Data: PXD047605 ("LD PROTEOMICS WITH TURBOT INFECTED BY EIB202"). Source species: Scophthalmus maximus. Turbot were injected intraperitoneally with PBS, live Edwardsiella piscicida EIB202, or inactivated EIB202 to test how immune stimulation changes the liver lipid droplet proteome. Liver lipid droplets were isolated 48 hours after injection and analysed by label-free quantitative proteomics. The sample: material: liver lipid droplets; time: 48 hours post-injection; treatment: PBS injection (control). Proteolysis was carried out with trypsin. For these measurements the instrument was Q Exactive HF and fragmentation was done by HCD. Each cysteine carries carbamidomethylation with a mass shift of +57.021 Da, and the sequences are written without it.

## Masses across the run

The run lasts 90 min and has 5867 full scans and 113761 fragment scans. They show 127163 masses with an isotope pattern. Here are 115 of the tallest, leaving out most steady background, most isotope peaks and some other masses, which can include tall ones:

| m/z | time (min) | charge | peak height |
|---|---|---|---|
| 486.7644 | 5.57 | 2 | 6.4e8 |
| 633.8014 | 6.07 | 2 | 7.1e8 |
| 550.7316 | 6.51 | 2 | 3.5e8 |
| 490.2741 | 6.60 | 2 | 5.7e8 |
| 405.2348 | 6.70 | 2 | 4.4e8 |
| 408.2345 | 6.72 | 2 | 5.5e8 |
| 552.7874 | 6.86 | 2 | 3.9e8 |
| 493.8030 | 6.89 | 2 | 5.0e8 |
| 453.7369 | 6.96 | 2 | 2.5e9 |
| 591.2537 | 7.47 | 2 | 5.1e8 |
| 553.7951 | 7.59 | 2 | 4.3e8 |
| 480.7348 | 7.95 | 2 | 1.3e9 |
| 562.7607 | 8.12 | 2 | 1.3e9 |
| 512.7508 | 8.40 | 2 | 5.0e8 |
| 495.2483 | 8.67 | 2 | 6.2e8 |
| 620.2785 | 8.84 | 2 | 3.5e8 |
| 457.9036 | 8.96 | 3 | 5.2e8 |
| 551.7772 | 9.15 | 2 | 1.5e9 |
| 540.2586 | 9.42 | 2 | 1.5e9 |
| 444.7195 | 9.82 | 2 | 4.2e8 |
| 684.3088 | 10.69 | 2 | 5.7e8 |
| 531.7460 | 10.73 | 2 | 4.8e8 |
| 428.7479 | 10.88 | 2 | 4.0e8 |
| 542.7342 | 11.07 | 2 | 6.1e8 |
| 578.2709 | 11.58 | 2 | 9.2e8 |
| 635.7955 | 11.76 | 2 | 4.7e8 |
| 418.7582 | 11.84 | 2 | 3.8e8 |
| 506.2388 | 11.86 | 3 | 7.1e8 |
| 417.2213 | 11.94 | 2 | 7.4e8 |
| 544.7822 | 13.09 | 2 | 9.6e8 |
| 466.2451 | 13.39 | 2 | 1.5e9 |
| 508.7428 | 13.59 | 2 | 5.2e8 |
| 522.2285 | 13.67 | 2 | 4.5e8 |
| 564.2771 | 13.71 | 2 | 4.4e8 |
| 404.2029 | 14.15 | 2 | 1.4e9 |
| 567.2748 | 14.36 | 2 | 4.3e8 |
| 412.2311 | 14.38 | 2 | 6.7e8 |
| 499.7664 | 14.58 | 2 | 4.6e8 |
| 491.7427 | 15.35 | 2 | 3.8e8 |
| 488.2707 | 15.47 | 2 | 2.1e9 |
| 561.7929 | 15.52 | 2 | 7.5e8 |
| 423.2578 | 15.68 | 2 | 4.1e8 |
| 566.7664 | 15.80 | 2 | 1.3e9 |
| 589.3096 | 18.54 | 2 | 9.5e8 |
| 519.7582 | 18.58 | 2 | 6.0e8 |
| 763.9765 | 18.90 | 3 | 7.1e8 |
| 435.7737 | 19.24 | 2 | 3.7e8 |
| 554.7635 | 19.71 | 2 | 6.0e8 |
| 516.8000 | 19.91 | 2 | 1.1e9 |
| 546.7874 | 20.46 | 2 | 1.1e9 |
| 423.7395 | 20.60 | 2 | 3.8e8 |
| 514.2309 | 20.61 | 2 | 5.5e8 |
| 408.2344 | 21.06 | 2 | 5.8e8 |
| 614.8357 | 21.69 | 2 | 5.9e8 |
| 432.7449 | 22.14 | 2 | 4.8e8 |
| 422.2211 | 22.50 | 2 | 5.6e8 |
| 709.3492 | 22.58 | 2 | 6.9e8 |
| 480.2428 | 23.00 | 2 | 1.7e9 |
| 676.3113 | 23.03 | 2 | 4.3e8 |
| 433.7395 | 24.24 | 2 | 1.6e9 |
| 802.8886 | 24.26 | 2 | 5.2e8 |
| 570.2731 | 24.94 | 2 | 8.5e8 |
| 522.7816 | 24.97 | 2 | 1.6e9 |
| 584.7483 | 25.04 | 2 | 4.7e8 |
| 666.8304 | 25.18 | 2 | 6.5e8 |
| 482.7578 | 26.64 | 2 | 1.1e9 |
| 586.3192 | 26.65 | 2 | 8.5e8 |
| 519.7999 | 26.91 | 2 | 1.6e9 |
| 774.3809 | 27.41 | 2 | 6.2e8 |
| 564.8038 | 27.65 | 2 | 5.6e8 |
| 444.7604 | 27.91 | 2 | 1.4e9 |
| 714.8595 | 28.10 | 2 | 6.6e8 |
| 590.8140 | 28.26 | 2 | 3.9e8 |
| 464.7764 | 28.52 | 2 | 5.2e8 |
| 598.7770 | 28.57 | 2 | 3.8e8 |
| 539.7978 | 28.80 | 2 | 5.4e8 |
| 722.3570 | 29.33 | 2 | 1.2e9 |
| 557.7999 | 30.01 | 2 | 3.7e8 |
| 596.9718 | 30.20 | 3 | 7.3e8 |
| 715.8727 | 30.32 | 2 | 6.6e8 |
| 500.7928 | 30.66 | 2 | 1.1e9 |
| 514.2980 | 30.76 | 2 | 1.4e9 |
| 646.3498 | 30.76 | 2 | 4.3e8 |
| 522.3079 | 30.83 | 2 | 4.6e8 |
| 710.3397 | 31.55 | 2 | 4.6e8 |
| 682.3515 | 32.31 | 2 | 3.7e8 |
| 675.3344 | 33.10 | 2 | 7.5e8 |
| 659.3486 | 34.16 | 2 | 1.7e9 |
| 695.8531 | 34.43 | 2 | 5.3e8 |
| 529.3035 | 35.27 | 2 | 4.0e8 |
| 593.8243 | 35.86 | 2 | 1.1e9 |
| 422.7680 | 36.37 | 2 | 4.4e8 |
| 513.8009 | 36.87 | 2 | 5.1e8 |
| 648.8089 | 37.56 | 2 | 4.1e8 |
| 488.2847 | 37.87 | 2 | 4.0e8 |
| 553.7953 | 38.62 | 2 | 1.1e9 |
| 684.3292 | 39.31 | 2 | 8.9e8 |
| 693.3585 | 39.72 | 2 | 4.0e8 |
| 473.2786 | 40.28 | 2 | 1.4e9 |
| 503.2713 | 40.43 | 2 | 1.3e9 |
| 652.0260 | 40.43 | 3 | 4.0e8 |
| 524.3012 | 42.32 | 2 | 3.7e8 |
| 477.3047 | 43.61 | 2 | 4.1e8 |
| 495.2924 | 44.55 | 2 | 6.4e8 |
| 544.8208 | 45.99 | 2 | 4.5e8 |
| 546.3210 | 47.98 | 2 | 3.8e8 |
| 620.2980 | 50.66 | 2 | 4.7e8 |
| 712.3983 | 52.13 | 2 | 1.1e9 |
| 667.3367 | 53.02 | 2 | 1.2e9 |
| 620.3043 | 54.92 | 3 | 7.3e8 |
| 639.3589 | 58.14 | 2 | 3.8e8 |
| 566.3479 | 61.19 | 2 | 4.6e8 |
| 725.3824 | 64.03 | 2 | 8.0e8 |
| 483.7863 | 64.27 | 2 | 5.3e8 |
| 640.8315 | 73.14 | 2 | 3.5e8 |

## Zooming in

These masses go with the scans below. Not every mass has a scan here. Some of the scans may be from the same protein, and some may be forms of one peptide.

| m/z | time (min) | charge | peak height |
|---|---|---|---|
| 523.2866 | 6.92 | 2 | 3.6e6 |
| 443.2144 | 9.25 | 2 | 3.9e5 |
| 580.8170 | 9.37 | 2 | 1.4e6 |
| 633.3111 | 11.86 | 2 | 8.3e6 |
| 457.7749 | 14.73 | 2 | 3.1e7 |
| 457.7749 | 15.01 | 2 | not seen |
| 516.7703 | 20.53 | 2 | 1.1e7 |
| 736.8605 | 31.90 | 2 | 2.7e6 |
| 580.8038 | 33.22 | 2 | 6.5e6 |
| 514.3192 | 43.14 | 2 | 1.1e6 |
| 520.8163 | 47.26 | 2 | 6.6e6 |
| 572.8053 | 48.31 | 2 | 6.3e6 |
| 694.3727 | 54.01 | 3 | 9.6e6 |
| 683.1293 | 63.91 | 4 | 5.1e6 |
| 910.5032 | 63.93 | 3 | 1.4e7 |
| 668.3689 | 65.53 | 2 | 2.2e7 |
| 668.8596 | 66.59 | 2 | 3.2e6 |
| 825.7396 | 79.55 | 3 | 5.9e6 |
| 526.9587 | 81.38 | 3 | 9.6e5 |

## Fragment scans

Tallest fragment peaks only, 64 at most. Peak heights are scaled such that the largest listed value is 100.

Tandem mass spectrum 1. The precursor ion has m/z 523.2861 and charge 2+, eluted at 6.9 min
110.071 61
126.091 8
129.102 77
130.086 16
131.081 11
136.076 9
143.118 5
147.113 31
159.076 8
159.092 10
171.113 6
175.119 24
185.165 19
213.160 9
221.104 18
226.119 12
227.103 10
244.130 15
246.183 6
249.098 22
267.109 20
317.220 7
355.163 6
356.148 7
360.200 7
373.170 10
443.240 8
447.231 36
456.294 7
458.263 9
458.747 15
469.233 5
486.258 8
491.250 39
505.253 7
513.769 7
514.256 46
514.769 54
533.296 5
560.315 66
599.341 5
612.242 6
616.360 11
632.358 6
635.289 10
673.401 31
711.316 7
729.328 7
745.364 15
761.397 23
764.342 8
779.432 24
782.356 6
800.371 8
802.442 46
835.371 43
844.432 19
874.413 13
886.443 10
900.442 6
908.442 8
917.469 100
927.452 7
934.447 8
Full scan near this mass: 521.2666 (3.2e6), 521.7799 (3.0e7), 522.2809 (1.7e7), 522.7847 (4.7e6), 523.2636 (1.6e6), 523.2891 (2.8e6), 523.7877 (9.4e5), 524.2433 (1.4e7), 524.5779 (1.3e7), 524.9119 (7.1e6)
Sequences that fit:
  KDEILSANR - 0.99
Source protein: Delta-1-pyrroline-5-carboxylate synthase (LOC118284043, A0A8D3DID0)
Explained peaks: 175.119 (y1 +R) | 360.200 (y3 +AN) | 447.231 (y4 +S) | 560.315 (y5 +L) | 673.401 (y6 +I) | 802.442 (y7 +E) | 917.469 (y8 +D) | 244.130 (b2 +KD) | 373.170 (b3 +E) | 486.258 (b4 +I) | 599.341 (b5 +L) | 900.442 (y8-17) | 226.119 (b2-18) | 227.103 (b2-17) | 355.163 (b3-18) | 356.148 (b3-17) | 469.233 (b4-17) | 458.263 (a4) | 514.769 (precursor-17^2)

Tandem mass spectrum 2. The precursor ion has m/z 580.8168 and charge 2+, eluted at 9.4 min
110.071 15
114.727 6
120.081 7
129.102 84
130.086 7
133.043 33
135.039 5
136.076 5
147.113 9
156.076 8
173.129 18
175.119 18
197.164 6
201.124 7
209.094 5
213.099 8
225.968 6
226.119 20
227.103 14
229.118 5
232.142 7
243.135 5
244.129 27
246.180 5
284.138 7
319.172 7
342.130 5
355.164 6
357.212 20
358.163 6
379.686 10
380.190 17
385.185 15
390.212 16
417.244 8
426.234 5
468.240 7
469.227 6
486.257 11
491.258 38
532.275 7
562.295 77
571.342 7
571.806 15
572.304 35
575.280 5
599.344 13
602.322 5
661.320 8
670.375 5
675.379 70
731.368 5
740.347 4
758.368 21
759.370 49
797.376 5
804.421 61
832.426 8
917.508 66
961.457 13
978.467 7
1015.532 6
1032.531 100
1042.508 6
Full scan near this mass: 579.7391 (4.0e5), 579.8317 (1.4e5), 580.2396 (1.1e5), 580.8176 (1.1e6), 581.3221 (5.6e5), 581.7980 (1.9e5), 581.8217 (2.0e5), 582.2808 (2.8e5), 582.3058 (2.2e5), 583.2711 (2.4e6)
Sequences that fit:
  KDLELATASGR - 0.99
Source protein: Delta-1-pyrroline-5-carboxylate synthase (LOC118284043, A0A8D3DID0)
Explained peaks: 175.119 (y1 +R) | 232.142 (y2 +G) | 319.172 (y3 +S) | 390.212 (y4 +A) | 491.258 (y5 +T) | 562.295 (y6 +A) | 675.379 (y7 +L) | 804.421 (y8 +E) | 917.508 (y9 +L) | 1032.531 (y10 +D) | 244.129 (b2 +KD) | 357.212 (b3 +L) | 486.257 (b4 +E) | 599.344 (b5 +L) | 670.375 (b6 +A) | 226.119 (b2-18) | 227.103 (b2-17) | 468.240 (b4-18) | 469.227 (b4-17) | 571.342 (a5) | 571.806 (precursor-18^2) | 572.304 (precursor-17^2) | 201.124 (int DL-28) | 229.118 (int DL) | 243.135 (int LE) | 358.163 (int DLE)

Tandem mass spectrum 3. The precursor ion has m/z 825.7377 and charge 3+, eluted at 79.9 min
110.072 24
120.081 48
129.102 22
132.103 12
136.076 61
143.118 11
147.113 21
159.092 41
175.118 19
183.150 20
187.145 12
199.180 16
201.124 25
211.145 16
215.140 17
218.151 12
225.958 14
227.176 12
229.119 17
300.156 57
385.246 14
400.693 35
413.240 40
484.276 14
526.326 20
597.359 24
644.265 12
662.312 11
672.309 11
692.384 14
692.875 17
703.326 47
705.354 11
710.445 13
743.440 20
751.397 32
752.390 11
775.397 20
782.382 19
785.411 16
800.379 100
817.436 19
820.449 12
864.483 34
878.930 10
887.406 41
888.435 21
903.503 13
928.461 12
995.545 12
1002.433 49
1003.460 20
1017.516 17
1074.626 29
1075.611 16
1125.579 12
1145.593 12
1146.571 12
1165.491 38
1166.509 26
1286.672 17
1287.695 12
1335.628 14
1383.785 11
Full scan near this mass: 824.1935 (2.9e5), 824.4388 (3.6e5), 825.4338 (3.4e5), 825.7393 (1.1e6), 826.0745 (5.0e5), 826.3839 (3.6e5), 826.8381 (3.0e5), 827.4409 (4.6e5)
Sequences that fit:
  ADLLIALSDVEGLYDSPPGTDDAK - 0.90
Source protein: Delta-1-pyrroline-5-carboxylate synthase (LOC118284043, A0A8D3DID0)
Explained peaks: 147.113 (y1 +K) | 218.151 (y2 +A) | 703.326 (y7) | 800.379 (y8 +P) | 400.693 (y8^2) | 887.406 (y9 +S) | 1002.433 (y10 +D) | 1165.491 (y11 +Y) | 300.156 (b3 +ADL) | 413.240 (b4 +L) | 526.326 (b5 +I) | 597.359 (b6 +A) | 710.445 (b7 +L) | 129.102 (y1-18) | 201.124 (y2-17) | 385.246 (a4) | 199.180 (int LL-28) | 227.176 (int LL) | 229.119 (int DL) | 136.076 (immonium Y)

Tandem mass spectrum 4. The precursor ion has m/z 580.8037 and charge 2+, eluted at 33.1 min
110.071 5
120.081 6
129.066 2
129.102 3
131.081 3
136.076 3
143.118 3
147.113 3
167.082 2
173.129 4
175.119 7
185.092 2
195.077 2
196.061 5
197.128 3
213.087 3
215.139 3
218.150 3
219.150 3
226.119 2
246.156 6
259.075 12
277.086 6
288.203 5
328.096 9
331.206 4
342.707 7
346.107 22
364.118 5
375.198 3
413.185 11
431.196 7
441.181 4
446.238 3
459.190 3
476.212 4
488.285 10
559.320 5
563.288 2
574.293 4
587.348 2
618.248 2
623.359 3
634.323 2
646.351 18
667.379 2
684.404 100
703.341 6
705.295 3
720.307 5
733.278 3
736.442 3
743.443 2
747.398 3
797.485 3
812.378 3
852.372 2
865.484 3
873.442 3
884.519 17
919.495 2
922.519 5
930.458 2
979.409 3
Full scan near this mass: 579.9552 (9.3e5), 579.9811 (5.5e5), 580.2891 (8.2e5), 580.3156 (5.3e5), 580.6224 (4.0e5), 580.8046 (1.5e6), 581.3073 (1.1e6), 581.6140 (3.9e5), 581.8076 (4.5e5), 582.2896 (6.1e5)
Sequences that fit:
  EM[Oxidation]SIPVLEAR - 0.99
Source protein: Delta-1-pyrroline-5-carboxylate synthase (LOC118284043, A0A8D3DID0)
Explained peaks: 175.119 (y1 +R) | 246.156 (y2 +A) | 375.198 (y3 +E) | 488.285 (y4 +L) | 587.348 (y5 +V) | 684.404 (y6 +P) | 342.707 (y6^2) | 797.485 (y7 +I) | 884.519 (y8 +S) | 277.086 (b2 +EM[Oxidation]) | 364.118 (b3 +S) | 667.379 (y6-17) | 213.087 (b2-64) | 259.075 (b2-18) | 346.107 (b3-18) | 459.190 (b4-18) | 197.128 (int PV)
Likely co-fragmented peptide: GALRPQLEGLEQDVGR, 3+, precursor 579.98. Ions: 129.066 (b2) | 331.206 (y3) | 446.238 (y4) | 574.293 (y5) | 623.359 (b6) | 703.341 (y6) | 736.442 (b7) | 865.484 (b8) | 873.442 (y8)

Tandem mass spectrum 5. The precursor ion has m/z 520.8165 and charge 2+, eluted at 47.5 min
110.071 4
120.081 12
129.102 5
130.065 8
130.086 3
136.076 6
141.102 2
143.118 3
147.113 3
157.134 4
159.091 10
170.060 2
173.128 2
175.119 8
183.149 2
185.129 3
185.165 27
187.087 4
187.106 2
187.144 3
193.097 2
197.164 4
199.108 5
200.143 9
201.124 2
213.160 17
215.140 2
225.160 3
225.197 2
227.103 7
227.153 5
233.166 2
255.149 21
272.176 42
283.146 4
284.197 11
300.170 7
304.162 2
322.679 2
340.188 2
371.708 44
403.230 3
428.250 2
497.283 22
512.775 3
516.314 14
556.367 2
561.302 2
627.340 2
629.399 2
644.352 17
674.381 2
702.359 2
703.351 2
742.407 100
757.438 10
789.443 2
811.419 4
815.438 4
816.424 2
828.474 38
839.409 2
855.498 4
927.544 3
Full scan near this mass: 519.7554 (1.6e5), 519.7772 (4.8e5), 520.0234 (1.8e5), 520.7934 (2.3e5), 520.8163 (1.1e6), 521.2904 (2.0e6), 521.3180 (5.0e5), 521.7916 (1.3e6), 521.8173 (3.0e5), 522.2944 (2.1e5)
Sequences that fit:
  LVALFPQPR - 0.99
Source protein: Protein phosphatase 1 regulatory subunit 3G (PPP1R3G, A0A8D3AEE2)
Explained peaks: 175.119 (y1 +R) | 497.283 (y4 +PQP) | 644.352 (y5 +F) | 322.679 (y5^2) | 757.438 (y6 +L) | 828.474 (y7 +A) | 927.544 (y8 +V) | 213.160 (b2 +LV) | 284.197 (b3 +A) | 185.165 (a2) | 157.134 (int AL-28) | 185.129 (int AL) | 120.081 (immonium F)

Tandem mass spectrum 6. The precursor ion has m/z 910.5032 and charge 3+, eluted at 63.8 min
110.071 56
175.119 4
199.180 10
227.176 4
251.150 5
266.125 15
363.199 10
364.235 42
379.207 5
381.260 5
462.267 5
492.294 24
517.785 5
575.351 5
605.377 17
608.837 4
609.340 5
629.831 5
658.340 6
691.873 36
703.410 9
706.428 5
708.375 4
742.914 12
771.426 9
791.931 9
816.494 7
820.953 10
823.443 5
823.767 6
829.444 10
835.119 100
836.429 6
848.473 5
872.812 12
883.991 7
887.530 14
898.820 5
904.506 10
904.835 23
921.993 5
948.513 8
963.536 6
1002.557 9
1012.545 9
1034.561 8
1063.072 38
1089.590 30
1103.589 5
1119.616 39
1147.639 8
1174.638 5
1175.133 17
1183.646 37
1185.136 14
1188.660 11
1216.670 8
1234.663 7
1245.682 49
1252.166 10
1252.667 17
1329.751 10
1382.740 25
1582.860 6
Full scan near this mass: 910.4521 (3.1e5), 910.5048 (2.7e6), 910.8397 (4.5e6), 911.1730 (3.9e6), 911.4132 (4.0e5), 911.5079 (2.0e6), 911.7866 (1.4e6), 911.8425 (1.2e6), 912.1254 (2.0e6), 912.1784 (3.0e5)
Sequences that fit:
  ILHQLTQEALSIHGVSDAIQLVSTR - 0.99
Source protein: Delta-1-pyrroline-5-carboxylate synthase (LOC118284043, A0A8D3DID0)
Explained peaks: 175.119 (y1 +R) | 363.199 (y3 +ST) | 462.267 (y4 +V) | 575.351 (y5 +L) | 703.410 (y6 +Q) | 816.494 (y7 +I) | 887.530 (y8 +A) | 1002.557 (y9 +D) | 1089.590 (y10 +S) | 1188.660 (y11 +V) | 1245.682 (y12 +G) | 1382.740 (y13 +H) | 691.873 (y13^2) | 1582.860 (y15 +SI) | 791.931 (y15^2) | 848.473 (y16^2 +L) | 883.991 (y17^2 +A) | 948.513 (y18^2 +E) | 1012.545 (y19^2 +Q) | 1063.072 (y20^2 +T) | 1119.616 (y21^2 +L) | 1183.646 (y22^2 +Q) | 1252.166 (y23^2 +H) | 835.119 (y23^3) | 872.812 (y24^3 +L) | 227.176 (b2 +IL) | 364.235 (b3 +H) | 492.294 (b4 +Q) | 605.377 (b5 +L) | 706.428 (b6 +T) | 963.536 (b8 +QE) | 1034.561 (b9 +A) | 517.785 (b9^2) | 1147.639 (b10 +L) | 742.914 (b13^2 +SIH) | 771.426 (b14^2 +G) | 820.953 (b15^2 +V) | 921.993 (b17^2 +SD) | 1174.638 (y22-18^2) | 1216.670 (b11-18) | 608.837 (b11-18^2) | 1329.751 (b12-18) | 199.180 (a2) | 904.506 (precursor-18^3) | 904.835 (precursor-17^3) | 251.150 (int LH) | 266.125 (int HQ) | 379.207 (int LHQ) | 110.071 (immonium H) | 609.340 (b11-18^2 13C) | 1252.667 (y23^2 13C)

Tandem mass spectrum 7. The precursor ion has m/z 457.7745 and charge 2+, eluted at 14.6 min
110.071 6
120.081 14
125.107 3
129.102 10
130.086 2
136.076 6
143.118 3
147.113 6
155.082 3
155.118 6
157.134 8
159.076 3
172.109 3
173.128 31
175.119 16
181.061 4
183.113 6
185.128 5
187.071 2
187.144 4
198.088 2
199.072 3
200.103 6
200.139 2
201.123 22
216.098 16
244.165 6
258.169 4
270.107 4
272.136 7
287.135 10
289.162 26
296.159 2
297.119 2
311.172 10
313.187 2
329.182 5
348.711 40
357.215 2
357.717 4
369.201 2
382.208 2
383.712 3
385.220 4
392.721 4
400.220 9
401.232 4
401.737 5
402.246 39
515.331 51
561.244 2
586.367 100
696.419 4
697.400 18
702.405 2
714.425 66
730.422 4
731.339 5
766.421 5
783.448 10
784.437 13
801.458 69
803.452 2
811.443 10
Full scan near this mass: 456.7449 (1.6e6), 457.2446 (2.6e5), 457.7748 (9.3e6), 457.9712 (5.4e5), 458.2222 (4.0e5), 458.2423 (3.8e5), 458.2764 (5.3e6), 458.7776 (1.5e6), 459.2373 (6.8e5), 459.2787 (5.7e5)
Sequences that fit:
  LSQALINR - 0.99
Source protein: Delta-1-pyrroline-5-carboxylate synthase (LOC118284043, A0A8D3DID0)
Explained peaks: 175.119 (y1 +R) | 289.162 (y2 +N) | 402.246 (y3 +I) | 515.331 (y4 +L) | 258.169 (y4^2) | 586.367 (y5 +A) | 714.425 (y6 +Q) | 357.717 (y6^2) | 801.458 (y7 +S) | 401.232 (y7^2) | 201.123 (b2 +LS) | 329.182 (b3 +Q) | 400.220 (b4 +A) | 272.136 (y2-17) | 385.220 (y3-17) | 697.400 (y6-17) | 783.448 (y7-18) | 784.437 (y7-17) | 392.721 (y7-17^2) | 183.113 (b2-18) | 311.172 (b3-18) | 382.208 (b4-18) | 173.128 (a2) | 157.134 (int AL-28) | 172.109 (int QA-28) | 185.128 (int AL) | 198.088 (int SQ-18) | 200.103 (int QA) | 216.098 (int SQ) | 287.135 (int SQA) | 313.187 (int QAL)

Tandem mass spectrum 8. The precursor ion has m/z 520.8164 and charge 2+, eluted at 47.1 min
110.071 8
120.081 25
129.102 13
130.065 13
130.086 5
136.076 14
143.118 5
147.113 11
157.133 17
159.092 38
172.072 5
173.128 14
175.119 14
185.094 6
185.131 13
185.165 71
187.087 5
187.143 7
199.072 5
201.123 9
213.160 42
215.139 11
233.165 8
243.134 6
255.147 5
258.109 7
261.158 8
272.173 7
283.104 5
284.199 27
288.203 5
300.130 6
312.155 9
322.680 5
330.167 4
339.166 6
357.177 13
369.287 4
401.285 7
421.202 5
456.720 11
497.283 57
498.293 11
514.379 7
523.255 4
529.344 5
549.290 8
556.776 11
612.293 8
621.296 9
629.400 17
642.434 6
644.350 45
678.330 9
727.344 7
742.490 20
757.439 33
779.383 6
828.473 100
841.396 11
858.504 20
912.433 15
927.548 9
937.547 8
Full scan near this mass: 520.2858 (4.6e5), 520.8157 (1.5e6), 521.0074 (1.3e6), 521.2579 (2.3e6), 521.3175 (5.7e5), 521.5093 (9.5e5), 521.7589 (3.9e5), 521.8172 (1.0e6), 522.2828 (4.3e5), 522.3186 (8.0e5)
Same precursor as scan 5 and at about the same time. Recurring here: that scan's b3, y1, y4, y5, y5^2, y6, y7 and y8.
Sequences that fit:
  LVALFPQPR - 0.99
Source protein: Protein phosphatase 1 regulatory subunit 3G (PPP1R3G, A0A8D3AEE2)
Explained peaks: 175.119 (y1 +R) | 272.173 (y2 +P) | 497.283 (y4 +PQ) | 644.350 (y5 +F) | 322.680 (y5^2) | 757.439 (y6 +L) | 828.473 (y7 +A) | 927.548 (y8 +V) | 213.160 (b2 +LV) | 284.199 (b3 +A) | 255.147 (y2-17) | 185.165 (a2) | 120.081 (immonium F)
Likely co-fragmented peptide: QEVPSWLESLAYEHQHK, 4+, precursor 521.01. Ions: 147.113 (y1) | 258.109 (b2) | 357.177 (b3) | 549.290 (y4) | 678.330 (y5) | 727.344 (b6) | 841.396 (y6) | 912.433 (y7)

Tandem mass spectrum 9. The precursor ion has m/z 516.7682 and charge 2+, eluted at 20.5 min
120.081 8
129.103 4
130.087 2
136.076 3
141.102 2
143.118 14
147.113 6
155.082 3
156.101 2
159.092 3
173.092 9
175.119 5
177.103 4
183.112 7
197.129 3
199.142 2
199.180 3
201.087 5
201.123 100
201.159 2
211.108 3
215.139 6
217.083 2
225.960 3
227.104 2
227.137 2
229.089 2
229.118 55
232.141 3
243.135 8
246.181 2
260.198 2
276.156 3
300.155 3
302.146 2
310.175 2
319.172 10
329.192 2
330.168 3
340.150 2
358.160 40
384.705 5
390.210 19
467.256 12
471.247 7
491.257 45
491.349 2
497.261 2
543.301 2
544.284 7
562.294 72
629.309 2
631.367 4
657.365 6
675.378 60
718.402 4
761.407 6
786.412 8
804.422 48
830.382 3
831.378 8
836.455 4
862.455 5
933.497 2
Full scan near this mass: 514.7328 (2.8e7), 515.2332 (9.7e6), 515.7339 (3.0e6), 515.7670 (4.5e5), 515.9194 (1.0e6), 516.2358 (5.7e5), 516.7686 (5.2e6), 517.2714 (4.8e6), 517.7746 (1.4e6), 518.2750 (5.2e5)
Compared with scan 2, this peptide measures about 128.10 Da lighter. Recurring here: that scan's y1, y2, y3, y4, y5, y6, y7 and y8. Shifted by that mass: scan 2's b3 to 229.118 (b2 here), b4 to 358.160 (b3 here), b5 to 471.247 (b4 here).
Sequences that fit:
  DLELATASGR - 0.99
Source protein: Delta-1-pyrroline-5-carboxylate synthase (LOC118284043, A0A8D3DID0)
Explained peaks: 175.119 (y1 +R) | 232.141 (y2 +G) | 319.172 (y3 +S) | 390.210 (y4 +A) | 491.257 (y5 +T) | 562.294 (y6 +A) | 675.378 (y7 +L) | 804.422 (y8 +E) | 229.118 (b2 +DL) | 358.160 (b3 +E) | 471.247 (b4 +L) | 302.146 (y3-17) | 544.284 (y6-18) | 657.365 (y7-18) | 786.412 (y8-18) | 211.108 (b2-18) | 340.150 (b3-18) | 201.123 (a2) | 330.168 (a3) | 155.082 (int AT-18) | 173.092 (int AT) | 215.139 (int LE-28) | 243.135 (int LE)

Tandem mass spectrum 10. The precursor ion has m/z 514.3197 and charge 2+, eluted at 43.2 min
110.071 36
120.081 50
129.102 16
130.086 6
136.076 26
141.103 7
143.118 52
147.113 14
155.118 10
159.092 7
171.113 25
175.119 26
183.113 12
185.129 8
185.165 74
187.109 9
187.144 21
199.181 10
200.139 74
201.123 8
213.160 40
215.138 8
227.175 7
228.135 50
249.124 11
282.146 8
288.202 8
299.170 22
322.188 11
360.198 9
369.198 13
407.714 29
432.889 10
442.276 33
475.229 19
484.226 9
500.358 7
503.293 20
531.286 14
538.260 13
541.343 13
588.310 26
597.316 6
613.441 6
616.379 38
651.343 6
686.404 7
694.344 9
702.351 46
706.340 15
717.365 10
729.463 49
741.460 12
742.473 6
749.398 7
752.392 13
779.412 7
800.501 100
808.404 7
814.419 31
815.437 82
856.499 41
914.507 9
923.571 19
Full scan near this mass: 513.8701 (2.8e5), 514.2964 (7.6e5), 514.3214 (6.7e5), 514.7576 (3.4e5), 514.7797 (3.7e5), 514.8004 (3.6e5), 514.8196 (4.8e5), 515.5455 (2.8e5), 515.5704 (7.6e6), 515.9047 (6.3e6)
Sequences that fit:
  NLALIQSIR - 0.90
Source protein: RING-type E3 ubiquitin transferase (SMAX5B_005846, A0A2U9CQ04)
Explained peaks: 175.119 (y1 +R) | 288.202 (y2 +I) | 503.293 (y4 +QS) | 616.379 (y5 +I) | 729.463 (y6 +L) | 800.501 (y7 +A) | 228.135 (b2 +NL) | 299.170 (b3 +A) | 282.146 (b3-17) | 200.139 (a2)

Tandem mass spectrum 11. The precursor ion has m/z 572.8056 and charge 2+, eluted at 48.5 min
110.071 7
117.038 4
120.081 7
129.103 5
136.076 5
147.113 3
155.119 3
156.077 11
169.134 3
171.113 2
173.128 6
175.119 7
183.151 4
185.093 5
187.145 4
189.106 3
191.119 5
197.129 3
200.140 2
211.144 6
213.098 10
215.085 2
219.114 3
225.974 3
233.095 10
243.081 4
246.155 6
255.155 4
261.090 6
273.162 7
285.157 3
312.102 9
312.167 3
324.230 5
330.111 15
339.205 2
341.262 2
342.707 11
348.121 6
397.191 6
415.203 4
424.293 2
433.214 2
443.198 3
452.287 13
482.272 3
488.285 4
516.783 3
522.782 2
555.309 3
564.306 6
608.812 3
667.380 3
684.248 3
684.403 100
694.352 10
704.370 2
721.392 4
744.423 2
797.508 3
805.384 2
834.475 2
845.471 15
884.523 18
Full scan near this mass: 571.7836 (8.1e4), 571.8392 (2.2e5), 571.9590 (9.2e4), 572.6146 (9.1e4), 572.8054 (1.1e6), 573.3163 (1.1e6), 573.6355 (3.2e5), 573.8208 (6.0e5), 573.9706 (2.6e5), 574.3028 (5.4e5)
Against scan 4, the neutral mass is about 16.00 Da lighter. Recurring here: that scan's y1, y2, y4, y6, y6^2 and y8. Shifted by that mass: scan 4's b2 to 261.090, b3 to 348.121.
Sequences that fit:
  EMSIPVLEAR - 0.99
Source protein: Delta-1-pyrroline-5-carboxylate synthase (LOC118284043, A0A8D3DID0)
Explained peaks: 175.119 (y1 +R) | 246.155 (y2 +A) | 488.285 (y4 +LE) | 684.403 (y6 +PV) | 342.707 (y6^2) | 884.523 (y8 +SI) | 261.090 (b2 +EM) | 348.121 (b3 +S) | 667.380 (y6-17) | 243.081 (b2-18) | 330.111 (b3-18) | 443.198 (b4-18) | 233.095 (a2) | 169.134 (int PV-28) | 183.151 (int IP-28) | 197.129 (int PV) | 211.144 (int IP)

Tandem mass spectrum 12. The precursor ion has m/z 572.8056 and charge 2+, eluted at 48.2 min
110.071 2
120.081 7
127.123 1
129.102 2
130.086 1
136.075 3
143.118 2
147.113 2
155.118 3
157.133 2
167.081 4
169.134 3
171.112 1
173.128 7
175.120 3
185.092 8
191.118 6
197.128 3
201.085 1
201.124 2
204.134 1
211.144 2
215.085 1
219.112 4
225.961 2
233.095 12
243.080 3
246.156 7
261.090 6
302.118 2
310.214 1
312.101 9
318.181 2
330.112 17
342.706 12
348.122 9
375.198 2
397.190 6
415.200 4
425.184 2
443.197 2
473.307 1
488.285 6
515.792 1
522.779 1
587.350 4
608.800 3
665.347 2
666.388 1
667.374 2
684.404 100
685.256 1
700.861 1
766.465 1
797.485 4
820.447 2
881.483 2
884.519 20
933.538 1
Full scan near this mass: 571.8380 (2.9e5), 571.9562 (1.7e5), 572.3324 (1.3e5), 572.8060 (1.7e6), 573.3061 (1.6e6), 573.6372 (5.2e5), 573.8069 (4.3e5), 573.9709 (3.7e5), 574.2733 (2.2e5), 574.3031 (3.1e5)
Same precursor as scan 11 and at about the same time. Shared peaks include scan 11's b2, b3, y1, y2, y4, y6, y6^2 and y8.
Sequences that fit:
  EMSIPVLEAR - 0.99
Source protein: Delta-1-pyrroline-5-carboxylate synthase (LOC118284043, A0A8D3DID0)
Explained peaks: 175.120 (y1 +R) | 246.156 (y2 +A) | 375.198 (y3 +E) | 488.285 (y4 +L) | 587.350 (y5 +V) | 684.404 (y6 +P) | 342.706 (y6^2) | 797.485 (y7 +I) | 884.519 (y8 +S) | 261.090 (b2 +EM) | 348.122 (b3 +S) | 666.388 (y6-18) | 667.374 (y6-17) | 243.080 (b2-18) | 330.112 (b3-18) | 443.197 (b4-18) | 233.095 (a2) | 169.134 (int PV-28) | 173.128 (int SI-28) | 197.128 (int PV) | 201.085 (int EA) | 201.124 (int SI) | 211.144 (int IP) | 310.214 (int IPV)

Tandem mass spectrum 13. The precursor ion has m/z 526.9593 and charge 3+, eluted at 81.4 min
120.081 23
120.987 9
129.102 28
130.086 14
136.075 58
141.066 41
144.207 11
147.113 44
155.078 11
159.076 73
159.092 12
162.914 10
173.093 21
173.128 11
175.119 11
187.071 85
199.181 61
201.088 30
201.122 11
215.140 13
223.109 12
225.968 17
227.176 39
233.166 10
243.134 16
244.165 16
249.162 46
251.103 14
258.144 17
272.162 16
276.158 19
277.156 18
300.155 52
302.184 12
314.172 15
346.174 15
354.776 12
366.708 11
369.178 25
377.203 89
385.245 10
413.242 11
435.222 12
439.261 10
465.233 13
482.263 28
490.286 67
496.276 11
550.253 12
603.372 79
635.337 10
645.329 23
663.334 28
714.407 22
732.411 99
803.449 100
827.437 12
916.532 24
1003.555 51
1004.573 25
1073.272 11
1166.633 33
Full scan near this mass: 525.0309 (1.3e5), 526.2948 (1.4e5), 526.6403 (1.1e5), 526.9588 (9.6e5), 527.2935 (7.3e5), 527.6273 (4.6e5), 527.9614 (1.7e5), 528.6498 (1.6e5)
Sequences that fit:
  GEIIYSLAELLTEK - 0.99
Source protein: Delta-1-pyrroline-5-carboxylate synthase (LOC118284043, A0A8D3DID0)
Explained peaks: 147.113 (y1 +K) | 276.158 (y2 +E) | 377.203 (y3 +T) | 490.286 (y4 +L) | 603.372 (y5 +L) | 302.184 (y5^2) | 732.411 (y6 +E) | 366.708 (y6^2) | 803.449 (y7 +A) | 916.532 (y8 +L) | 1003.555 (y9 +S) | 1166.633 (y10 +Y) | 187.071 (b2 +GE) | 300.155 (b3 +I) | 413.242 (b4 +I) | 663.334 (b6 +YS) | 129.102 (y1-18) | 130.086 (y1-17) | 258.144 (y2-18) | 714.407 (y6-18) | 645.329 (b6-18) | 159.076 (a2) | 272.162 (a3) | 385.245 (a4) | 635.337 (a6) | 173.093 (int AE-28) | 173.128 (int SL-28) | 199.181 (int II-28) | 201.088 (int AE) | 201.122 (int SL) | 215.140 (int LT) | 223.109 (int YS-28) | 227.176 (int II) | 243.134 (int EI) | 249.162 (int IY-28) | 251.103 (int YS) | 277.156 (int IY) | 314.172 (int LAE) | 435.222 (int YSLA) | 136.075 (immonium Y)

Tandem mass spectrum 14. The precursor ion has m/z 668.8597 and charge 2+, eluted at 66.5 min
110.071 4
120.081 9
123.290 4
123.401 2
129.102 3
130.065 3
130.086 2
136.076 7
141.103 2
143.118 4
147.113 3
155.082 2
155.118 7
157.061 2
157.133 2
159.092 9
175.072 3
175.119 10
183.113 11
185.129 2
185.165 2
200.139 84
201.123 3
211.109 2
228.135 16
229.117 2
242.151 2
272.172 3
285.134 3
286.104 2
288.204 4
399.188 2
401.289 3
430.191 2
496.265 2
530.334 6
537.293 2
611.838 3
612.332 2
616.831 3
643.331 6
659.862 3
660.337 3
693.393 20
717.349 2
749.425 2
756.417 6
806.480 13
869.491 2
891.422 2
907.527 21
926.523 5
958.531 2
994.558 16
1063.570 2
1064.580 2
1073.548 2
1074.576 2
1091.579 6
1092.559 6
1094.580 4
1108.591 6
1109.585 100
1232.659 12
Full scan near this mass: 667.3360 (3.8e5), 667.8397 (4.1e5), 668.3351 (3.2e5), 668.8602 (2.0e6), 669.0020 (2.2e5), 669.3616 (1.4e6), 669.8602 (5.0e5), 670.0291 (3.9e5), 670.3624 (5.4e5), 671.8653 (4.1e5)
Sequences that fit:
  NLN[Deamidated]STLYELLR - 0.99
Source protein: Delta-1-pyrroline-5-carboxylate synthase (LOC118284043, A0A8D3DID0)
Explained peaks: 175.119 (y1 +R) | 288.204 (y2 +L) | 401.289 (y3 +L) | 530.334 (y4 +E) | 693.393 (y5 +Y) | 806.480 (y6 +L) | 907.527 (y7 +T) | 994.558 (y8 +S) | 1109.585 (y9 +N[Deamidated]) | 611.838 (y10^2 +L) | 228.135 (b2 +NL) | 430.191 (b4 +N[Deamidated]S) | 1091.579 (y9-18) | 1092.559 (y9-17) | 211.109 (b2-17) | 200.139 (a2) | 201.123 (int LN[Deamidated]-28) | 229.117 (int LN[Deamidated]) | 136.076 (immonium Y)

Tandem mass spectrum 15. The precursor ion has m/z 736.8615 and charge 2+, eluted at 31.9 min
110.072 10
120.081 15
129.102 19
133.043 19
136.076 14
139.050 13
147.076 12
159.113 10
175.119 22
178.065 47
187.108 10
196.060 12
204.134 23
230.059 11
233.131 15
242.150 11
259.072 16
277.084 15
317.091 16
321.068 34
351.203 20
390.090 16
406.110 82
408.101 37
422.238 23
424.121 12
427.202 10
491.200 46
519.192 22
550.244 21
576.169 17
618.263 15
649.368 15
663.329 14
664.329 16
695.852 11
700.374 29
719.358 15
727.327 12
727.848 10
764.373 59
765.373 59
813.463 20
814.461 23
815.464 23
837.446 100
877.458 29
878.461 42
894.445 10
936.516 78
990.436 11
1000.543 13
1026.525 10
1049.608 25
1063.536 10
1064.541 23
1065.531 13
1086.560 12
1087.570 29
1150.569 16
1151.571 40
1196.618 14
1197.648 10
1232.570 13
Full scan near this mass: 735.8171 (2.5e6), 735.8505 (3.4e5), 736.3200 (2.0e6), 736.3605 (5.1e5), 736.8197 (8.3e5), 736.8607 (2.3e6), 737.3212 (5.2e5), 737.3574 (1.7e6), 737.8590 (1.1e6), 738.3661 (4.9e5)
Sequences that fit:
  EM[Oxidation]M[Oxidation]IVTSGAVAFGK - 0.99
Source protein: Delta-1-pyrroline-5-carboxylate synthase (LOC118284043, A0A8D3DID0)
Explained peaks: 204.134 (y2 +GK) | 351.203 (y3 +F) | 422.238 (y4 +A) | 649.368 (y7 +GAV) | 837.446 (y9 +TS) | 936.516 (y10 +V) | 1049.608 (y11 +I) | 277.084 (b2 +EM[Oxidation]) | 424.121 (b3 +M[Oxidation]) | 129.102 (y1-18) | 187.108 (y2-17) | 663.329 (y13-18^2) | 259.072 (b2-18) | 406.110 (b3-18) | 519.192 (b4-18) | 618.263 (b5-18) | 727.848 (precursor-18^2) | 242.150 (int AVA) | 120.081 (immonium F)
Likely co-fragmented peptide: CCSWITINM[Oxidation]NR, 2+, precursor 735.82. Ions: 175.119 (y1) | 321.068 (b2) | 408.101 (b3) | 550.244 (y4) | 764.373 (y6) | 877.458 (y7) | 1063.536 (y8) | 1150.569 (y9)

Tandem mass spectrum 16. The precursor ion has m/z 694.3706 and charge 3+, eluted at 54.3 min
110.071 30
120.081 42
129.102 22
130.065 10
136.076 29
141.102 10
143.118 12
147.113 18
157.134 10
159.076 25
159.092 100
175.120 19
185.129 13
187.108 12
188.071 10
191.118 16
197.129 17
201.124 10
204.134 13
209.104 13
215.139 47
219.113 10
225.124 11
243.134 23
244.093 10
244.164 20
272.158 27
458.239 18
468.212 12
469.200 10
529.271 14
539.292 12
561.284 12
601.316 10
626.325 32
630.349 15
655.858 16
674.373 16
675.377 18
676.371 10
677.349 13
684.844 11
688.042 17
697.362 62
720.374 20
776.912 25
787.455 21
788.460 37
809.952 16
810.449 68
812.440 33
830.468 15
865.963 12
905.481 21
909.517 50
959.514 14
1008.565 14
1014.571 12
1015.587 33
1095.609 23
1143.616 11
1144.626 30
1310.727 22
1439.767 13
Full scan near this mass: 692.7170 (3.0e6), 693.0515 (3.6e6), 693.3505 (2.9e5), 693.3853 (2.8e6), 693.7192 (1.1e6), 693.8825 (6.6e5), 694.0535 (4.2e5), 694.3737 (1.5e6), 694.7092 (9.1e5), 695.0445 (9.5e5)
Sequences that fit:
  SALWALEGGTSVVIASGTHPK - 0.99
Source protein: Delta-1-pyrroline-5-carboxylate synthase (LOC118284043, A0A8D3DID0)
Explained peaks: 147.113 (y1 +K) | 244.164 (y2 +P) | 191.118 (y3^2 +H) | 539.292 (y5 +GT) | 626.325 (y6 +S) | 697.362 (y7 +A) | 810.449 (y8 +I) | 909.517 (y9 +V) | 1008.565 (y10 +V) | 1095.609 (y11 +S) | 1310.727 (y14 +GGT) | 655.858 (y14^2) | 1439.767 (y15 +E) | 720.374 (y15^2) | 776.912 (y16^2 +L) | 812.440 (y17^2 +A) | 905.481 (y18^2 +W) | 159.076 (b2 +SA) | 272.158 (b3 +L) | 458.239 (b4 +W) | 529.271 (b5 +A) | 129.102 (y1-18) | 157.134 (int AL-28) | 185.129 (int AL) | 187.108 (int SV) | 215.139 (int LE-28) | 225.124 (int LE-18) | 243.134 (int LE) | 244.093 (int EGG) | 110.071 (immonium H) | 159.092 (immonium W)

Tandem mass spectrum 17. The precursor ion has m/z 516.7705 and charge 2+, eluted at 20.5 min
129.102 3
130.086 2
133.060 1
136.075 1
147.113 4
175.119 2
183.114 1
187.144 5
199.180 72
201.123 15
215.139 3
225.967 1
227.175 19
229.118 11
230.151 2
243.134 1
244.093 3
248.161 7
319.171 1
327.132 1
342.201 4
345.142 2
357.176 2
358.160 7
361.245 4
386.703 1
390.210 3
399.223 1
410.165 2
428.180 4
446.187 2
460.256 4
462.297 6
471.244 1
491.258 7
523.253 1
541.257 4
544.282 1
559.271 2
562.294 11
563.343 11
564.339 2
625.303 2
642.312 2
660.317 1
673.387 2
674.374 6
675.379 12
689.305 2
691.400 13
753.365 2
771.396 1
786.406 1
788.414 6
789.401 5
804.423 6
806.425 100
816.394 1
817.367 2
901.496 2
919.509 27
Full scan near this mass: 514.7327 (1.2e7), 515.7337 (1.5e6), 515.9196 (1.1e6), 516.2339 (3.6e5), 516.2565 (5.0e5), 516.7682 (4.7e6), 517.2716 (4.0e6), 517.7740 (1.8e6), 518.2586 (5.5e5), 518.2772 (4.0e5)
Same precursor as scan 9 and at about the same time. Shared peaks include that scan's b4, y1, y3, y4, y5, y6, y7 and y8.
Sequences that fit:
  DLELATASGR - 0.99
Source protein: Delta-1-pyrroline-5-carboxylate synthase (LOC118284043, A0A8D3DID0)
Explained peaks: 175.119 (y1 +R) | 319.171 (y3 +SG) | 390.210 (y4 +A) | 491.258 (y5 +T) | 562.294 (y6 +A) | 675.379 (y7 +L) | 804.423 (y8 +E) | 229.118 (b2 +DL) | 358.160 (b3 +E) | 471.244 (b4 +L) | 544.282 (y6-18) | 786.406 (y8-18) | 201.123 (a2)
Likely co-fragmented peptide: LLDQTTLTK, 2+, precursor 516.80. Ions: 147.113 (y1) | 227.175 (b2) | 248.161 (y2) | 342.201 (b3) | 361.245 (y3) | 563.343 (y5) | 691.400 (y6) | 806.425 (y7) | 919.509 (y8)

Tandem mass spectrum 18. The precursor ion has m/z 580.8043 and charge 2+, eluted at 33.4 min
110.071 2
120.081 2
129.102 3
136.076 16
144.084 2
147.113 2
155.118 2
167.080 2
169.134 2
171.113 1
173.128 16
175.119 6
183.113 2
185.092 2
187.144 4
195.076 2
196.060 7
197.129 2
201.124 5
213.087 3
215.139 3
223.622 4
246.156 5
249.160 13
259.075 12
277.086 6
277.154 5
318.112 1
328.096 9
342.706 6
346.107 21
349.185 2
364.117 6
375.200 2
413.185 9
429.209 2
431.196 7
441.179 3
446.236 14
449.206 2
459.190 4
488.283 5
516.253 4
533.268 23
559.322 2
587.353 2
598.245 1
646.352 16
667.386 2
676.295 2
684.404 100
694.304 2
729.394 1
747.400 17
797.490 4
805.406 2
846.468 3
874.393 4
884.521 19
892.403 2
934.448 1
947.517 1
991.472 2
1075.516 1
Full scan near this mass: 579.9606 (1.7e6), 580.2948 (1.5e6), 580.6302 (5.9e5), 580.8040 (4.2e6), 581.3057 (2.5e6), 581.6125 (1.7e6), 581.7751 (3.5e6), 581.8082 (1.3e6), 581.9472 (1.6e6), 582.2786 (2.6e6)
The same precursor as scan 4 and at about the same time. Shared peaks include scan 4's y2, y3, y4, y5, y6, y6^2, y7 and y8.
Sequences that fit:
  EM[Oxidation]SIPVLEAR - 0.99
Source protein: Delta-1-pyrroline-5-carboxylate synthase (LOC118284043, A0A8D3DID0)
Explained peaks: 175.119 (y1 +R) | 246.156 (y2 +A) | 375.200 (y3 +E) | 488.283 (y4 +L) | 587.353 (y5 +V) | 684.404 (y6 +P) | 342.706 (y6^2) | 797.490 (y7 +I) | 884.521 (y8 +S) | 277.086 (b2 +EM[Oxidation]) | 364.117 (b3 +S) | 213.087 (b2-64) | 259.075 (b2-18) | 346.107 (b3-18) | 459.190 (b4-18) | 169.134 (int PV-28) | 173.128 (int SI-28) | 183.113 (int SI-18) | 197.129 (int PV) | 201.124 (int SI)

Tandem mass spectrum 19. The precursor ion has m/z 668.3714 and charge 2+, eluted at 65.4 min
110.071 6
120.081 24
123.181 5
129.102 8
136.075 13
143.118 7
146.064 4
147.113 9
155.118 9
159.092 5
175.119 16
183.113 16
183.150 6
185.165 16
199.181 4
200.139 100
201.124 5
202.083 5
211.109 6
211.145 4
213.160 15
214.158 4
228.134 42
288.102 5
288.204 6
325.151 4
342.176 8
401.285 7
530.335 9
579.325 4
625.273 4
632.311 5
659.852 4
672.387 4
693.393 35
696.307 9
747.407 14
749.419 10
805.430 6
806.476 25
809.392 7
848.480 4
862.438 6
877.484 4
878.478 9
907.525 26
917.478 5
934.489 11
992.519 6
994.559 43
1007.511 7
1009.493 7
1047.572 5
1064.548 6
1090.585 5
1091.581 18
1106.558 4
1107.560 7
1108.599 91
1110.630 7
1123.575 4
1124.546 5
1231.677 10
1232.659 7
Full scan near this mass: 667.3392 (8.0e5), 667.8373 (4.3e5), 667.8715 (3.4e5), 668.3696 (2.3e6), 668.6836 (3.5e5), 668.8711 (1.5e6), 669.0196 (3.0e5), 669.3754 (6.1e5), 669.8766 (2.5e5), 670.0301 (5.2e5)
Compared with scan 14, this peptide measures about 0.98 Da lighter. Shared peaks include scan 14's y1, y2, y3, y4, y5, y6, y7 and y8. Shifted by that mass: scan 14's y9 to 1108.599.
Sequences that fit:
  NLNSTLYELLR - 0.90
Source protein: Delta-1-pyrroline-5-carboxylate synthase (LOC118284043, A0A8D3DID0)
Explained peaks: 175.119 (y1 +R) | 288.204 (y2 +L) | 401.285 (y3 +L) | 530.335 (y4 +E) | 693.393 (y5 +Y) | 806.476 (y6 +L) | 907.525 (y7 +T) | 994.559 (y8 +S) | 1108.599 (y9 +N) | 228.134 (b2 +NL) | 342.176 (b3 +N) | 1090.585 (y9-18) | 1091.581 (y9-17) | 211.109 (b2-17) | 325.151 (b3-17) | 200.139 (a2) | 659.852 (precursor-17^2) | 202.083 (int NS) | 136.075 (immonium Y)

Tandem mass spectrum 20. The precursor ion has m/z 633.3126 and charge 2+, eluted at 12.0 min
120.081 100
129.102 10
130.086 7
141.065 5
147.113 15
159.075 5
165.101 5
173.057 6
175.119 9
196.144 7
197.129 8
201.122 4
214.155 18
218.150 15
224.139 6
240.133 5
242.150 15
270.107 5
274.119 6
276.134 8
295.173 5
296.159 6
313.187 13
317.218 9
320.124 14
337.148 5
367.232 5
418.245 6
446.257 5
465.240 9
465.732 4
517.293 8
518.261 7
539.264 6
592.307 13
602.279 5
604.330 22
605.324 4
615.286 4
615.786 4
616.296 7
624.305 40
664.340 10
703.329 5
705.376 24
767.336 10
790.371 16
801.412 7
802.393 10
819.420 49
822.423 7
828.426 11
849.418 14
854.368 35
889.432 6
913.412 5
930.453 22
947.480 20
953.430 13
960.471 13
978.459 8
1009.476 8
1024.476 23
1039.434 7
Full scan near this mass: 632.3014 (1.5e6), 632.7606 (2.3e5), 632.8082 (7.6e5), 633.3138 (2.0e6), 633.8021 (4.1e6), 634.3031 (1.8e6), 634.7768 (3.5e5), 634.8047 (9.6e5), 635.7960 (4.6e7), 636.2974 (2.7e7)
Sequences that fit:
  QLAVSSM[Oxidation]DSVGR - 0.99
Source protein: Delta-1-pyrroline-5-carboxylate synthase (LOC118284043, A0A8D3DID0)
Explained peaks: 175.119 (y1 +R) | 418.245 (y4 +SVG) | 767.336 (y7 +SM[Oxidation]D) | 854.368 (y8 +S) | 953.430 (y9 +V) | 1024.476 (y10 +A) | 242.150 (b2 +QL) | 313.187 (b3 +A) | 790.371 (y8-64) | 960.471 (y10-64) | 224.139 (b2-18) | 295.173 (b3-18) | 296.159 (b3-17) | 214.155 (a2) | 624.305 (precursor-18^2)

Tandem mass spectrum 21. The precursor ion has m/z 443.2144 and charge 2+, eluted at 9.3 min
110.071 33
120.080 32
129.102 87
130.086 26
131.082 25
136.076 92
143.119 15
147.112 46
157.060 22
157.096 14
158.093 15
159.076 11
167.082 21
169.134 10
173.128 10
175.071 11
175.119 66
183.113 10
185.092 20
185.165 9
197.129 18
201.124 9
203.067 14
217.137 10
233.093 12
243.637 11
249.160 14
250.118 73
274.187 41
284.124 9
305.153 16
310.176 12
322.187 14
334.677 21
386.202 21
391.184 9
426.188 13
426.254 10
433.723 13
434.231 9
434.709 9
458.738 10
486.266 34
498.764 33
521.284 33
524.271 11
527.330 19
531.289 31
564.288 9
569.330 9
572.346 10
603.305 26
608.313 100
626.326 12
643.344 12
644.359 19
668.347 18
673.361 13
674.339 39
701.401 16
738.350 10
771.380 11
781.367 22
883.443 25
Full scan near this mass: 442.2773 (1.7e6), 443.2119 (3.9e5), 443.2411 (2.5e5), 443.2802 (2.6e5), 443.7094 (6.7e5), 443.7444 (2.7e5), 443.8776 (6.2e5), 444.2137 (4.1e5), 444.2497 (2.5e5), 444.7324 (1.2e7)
Sequences that fit:
  NYSAQFR - 0.99
Source protein: RING-type E3 ubiquitin transferase (SMAX5B_005846, A0A2U9CQ04)
Explained peaks: 175.119 (y1 +R) | 322.187 (y2 +F) | 521.284 (y4 +AQ) | 608.313 (y5 +S) | 771.380 (y6 +Y) | 158.093 (y1-17) | 250.118 (a2) | 434.709 (precursor-17^2) | 120.080 (immonium F) | 136.076 (immonium Y)

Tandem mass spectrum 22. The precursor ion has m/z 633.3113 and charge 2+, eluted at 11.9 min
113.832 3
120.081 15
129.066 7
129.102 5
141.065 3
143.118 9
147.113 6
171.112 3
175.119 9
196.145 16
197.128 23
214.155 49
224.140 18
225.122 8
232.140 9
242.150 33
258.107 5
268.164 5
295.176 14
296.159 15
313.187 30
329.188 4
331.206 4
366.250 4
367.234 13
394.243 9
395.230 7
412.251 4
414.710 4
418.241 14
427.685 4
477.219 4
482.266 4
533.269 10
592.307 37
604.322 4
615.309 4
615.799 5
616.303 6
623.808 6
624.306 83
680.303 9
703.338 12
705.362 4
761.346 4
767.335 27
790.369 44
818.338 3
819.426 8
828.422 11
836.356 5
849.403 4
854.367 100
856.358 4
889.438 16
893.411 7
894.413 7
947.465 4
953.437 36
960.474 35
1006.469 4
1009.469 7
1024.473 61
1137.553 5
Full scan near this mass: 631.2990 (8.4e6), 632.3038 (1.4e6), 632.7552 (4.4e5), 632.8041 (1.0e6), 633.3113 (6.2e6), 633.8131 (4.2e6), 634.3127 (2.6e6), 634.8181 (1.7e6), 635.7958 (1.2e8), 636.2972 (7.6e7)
The same precursor as scan 20 and at about the same time. Shared peaks include that scan's b2, b3, y1, y4, y7, y8, y9 and y10.
Sequences that fit:
  QLAVSSM[Oxidation]DSVGR - 0.99
Source protein: Delta-1-pyrroline-5-carboxylate synthase (LOC118284043, A0A8D3DID0)
Explained peaks: 175.119 (y1 +R) | 232.140 (y2 +G) | 331.206 (y3 +V) | 418.241 (y4 +S) | 533.269 (y5 +D) | 680.303 (y6 +M[Oxidation]) | 767.335 (y7 +S) | 854.367 (y8 +S) | 427.685 (y8^2) | 953.437 (y9 +V) | 477.219 (y9^2) | 1024.473 (y10 +A) | 1137.553 (y11 +L) | 242.150 (b2 +QL) | 313.187 (b3 +A) | 412.251 (b4 +V) | 616.303 (y6-64) | 703.338 (y7-64) | 790.369 (y8-64) | 836.356 (y8-18) | 889.438 (y9-64) | 960.474 (y10-64) | 1006.469 (y10-18) | 224.140 (b2-18) | 225.122 (b2-17) | 295.176 (b3-18) | 296.159 (b3-17) | 394.243 (b4-18) | 395.230 (b4-17) | 482.266 (b5-17) | 214.155 (a2) | 624.306 (precursor-18^2) | 143.118 (int AV-28) | 171.112 (int AV)

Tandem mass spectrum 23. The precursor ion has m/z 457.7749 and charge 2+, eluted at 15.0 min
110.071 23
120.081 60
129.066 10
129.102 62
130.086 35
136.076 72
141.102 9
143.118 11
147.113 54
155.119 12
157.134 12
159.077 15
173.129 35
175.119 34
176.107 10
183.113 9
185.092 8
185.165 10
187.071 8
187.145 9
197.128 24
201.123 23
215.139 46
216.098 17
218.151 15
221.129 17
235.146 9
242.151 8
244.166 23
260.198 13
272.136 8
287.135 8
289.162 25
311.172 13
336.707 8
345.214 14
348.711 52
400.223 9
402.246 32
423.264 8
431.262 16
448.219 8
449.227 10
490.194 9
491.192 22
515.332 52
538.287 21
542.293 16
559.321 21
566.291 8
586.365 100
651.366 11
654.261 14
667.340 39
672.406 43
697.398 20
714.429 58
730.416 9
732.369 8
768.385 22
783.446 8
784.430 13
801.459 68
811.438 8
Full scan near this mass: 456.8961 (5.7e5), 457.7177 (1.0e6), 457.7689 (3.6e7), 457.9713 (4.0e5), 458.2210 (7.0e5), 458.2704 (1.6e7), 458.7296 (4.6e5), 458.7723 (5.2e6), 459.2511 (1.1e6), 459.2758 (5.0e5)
Same precursor as scan 7 and at about the same time. Shared peaks include that scan's b4, y1, y2, y3, y4, y5, y6 and y7.
Sequences that fit:
  LSQALINR - 0.99
Source protein: Delta-1-pyrroline-5-carboxylate synthase (LOC118284043, A0A8D3DID0)
Explained peaks: 175.119 (y1 +R) | 289.162 (y2 +N) | 402.246 (y3 +I) | 515.332 (y4 +L) | 586.365 (y5 +A) | 714.429 (y6 +Q) | 801.459 (y7 +S) | 201.123 (b2 +LS) | 400.223 (b4 +QA) | 272.136 (y2-17) | 697.398 (y6-17) | 783.446 (y7-18) | 784.430 (y7-17) | 183.113 (b2-18) | 311.172 (b3-18) | 173.129 (a2) | 287.135 (int SQA)

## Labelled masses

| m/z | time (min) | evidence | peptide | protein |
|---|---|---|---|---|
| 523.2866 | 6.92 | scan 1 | KDEILSANR | Delta-1-pyrroline-5-carboxylate synthase (A0A8D3DID0) |
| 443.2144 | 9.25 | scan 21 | NYSAQFR | RING-type E3 ubiquitin transferase (A0A2U9CQ04) |
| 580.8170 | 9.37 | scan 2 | KDLELATASGR | Delta-1-pyrroline-5-carboxylate synthase (A0A8D3DID0) |
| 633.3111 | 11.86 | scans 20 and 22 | QLAVSSM[Oxidation]DSVGR | Delta-1-pyrroline-5-carboxylate synthase (A0A8D3DID0) |
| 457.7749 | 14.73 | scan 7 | LSQALINR | Delta-1-pyrroline-5-carboxylate synthase (A0A8D3DID0) |
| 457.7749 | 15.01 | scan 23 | LSQALINR | Delta-1-pyrroline-5-carboxylate synthase (A0A8D3DID0) |
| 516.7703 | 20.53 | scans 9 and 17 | DLELATASGR | Delta-1-pyrroline-5-carboxylate synthase (A0A8D3DID0) |
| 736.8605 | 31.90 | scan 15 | EM[Oxidation]M[Oxidation]IVTSGAVAFGK | Delta-1-pyrroline-5-carboxylate synthase (A0A8D3DID0) |
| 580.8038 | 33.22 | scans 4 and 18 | EM[Oxidation]SIPVLEAR | Delta-1-pyrroline-5-carboxylate synthase (A0A8D3DID0) |
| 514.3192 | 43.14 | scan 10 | NLALIQSIR | RING-type E3 ubiquitin transferase (A0A2U9CQ04) |
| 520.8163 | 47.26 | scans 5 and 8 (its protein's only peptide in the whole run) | LVALFPQPR | PPP1R3G (rests on one peptide) |
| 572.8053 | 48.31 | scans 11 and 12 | EMSIPVLEAR | Delta-1-pyrroline-5-carboxylate synthase (A0A8D3DID0) |
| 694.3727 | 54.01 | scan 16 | SALWALEGGTSVVIASGTHPK | Delta-1-pyrroline-5-carboxylate synthase (A0A8D3DID0) |
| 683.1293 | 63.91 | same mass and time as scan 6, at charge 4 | ILHQLTQEALSIHGVSDAIQLVSTR | Delta-1-pyrroline-5-carboxylate synthase (A0A8D3DID0) |
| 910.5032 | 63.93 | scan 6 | ILHQLTQEALSIHGVSDAIQLVSTR | Delta-1-pyrroline-5-carboxylate synthase (A0A8D3DID0) |
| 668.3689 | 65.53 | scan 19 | NLNSTLYELLR | Delta-1-pyrroline-5-carboxylate synthase (A0A8D3DID0) |
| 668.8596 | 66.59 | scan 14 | NLN[Deamidated]STLYELLR | Delta-1-pyrroline-5-carboxylate synthase (A0A8D3DID0) |
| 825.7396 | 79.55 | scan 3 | ADLLIALSDVEGLYDSPPGTDDAK | Delta-1-pyrroline-5-carboxylate synthase (A0A8D3DID0) |
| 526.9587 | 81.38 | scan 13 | GEIIYSLAELLTEK | Delta-1-pyrroline-5-carboxylate synthase (A0A8D3DID0) |

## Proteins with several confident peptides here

- Scans 1, 2, 3, 4, 6, 7, 9, 11, 12, 13, 14, 15, 16, 17, 18, 19, 20, 22 and 23: 12 peptides of Delta-1-pyrroline-5-carboxylate synthase (LOC118284043, A0A8D3DID0). These scans cover residues 106-119, 145-154, 197-207, 254-277, 309-329, 381-422, 439-450 and 512-536 of its 792 residues.
- Scans 10 and 21: 2 peptides of RING-type E3 ubiquitin transferase (SMAX5B_005846, A0A2U9CQ04). These scans cover residues 773-781 and 796-802 of its 927 residues.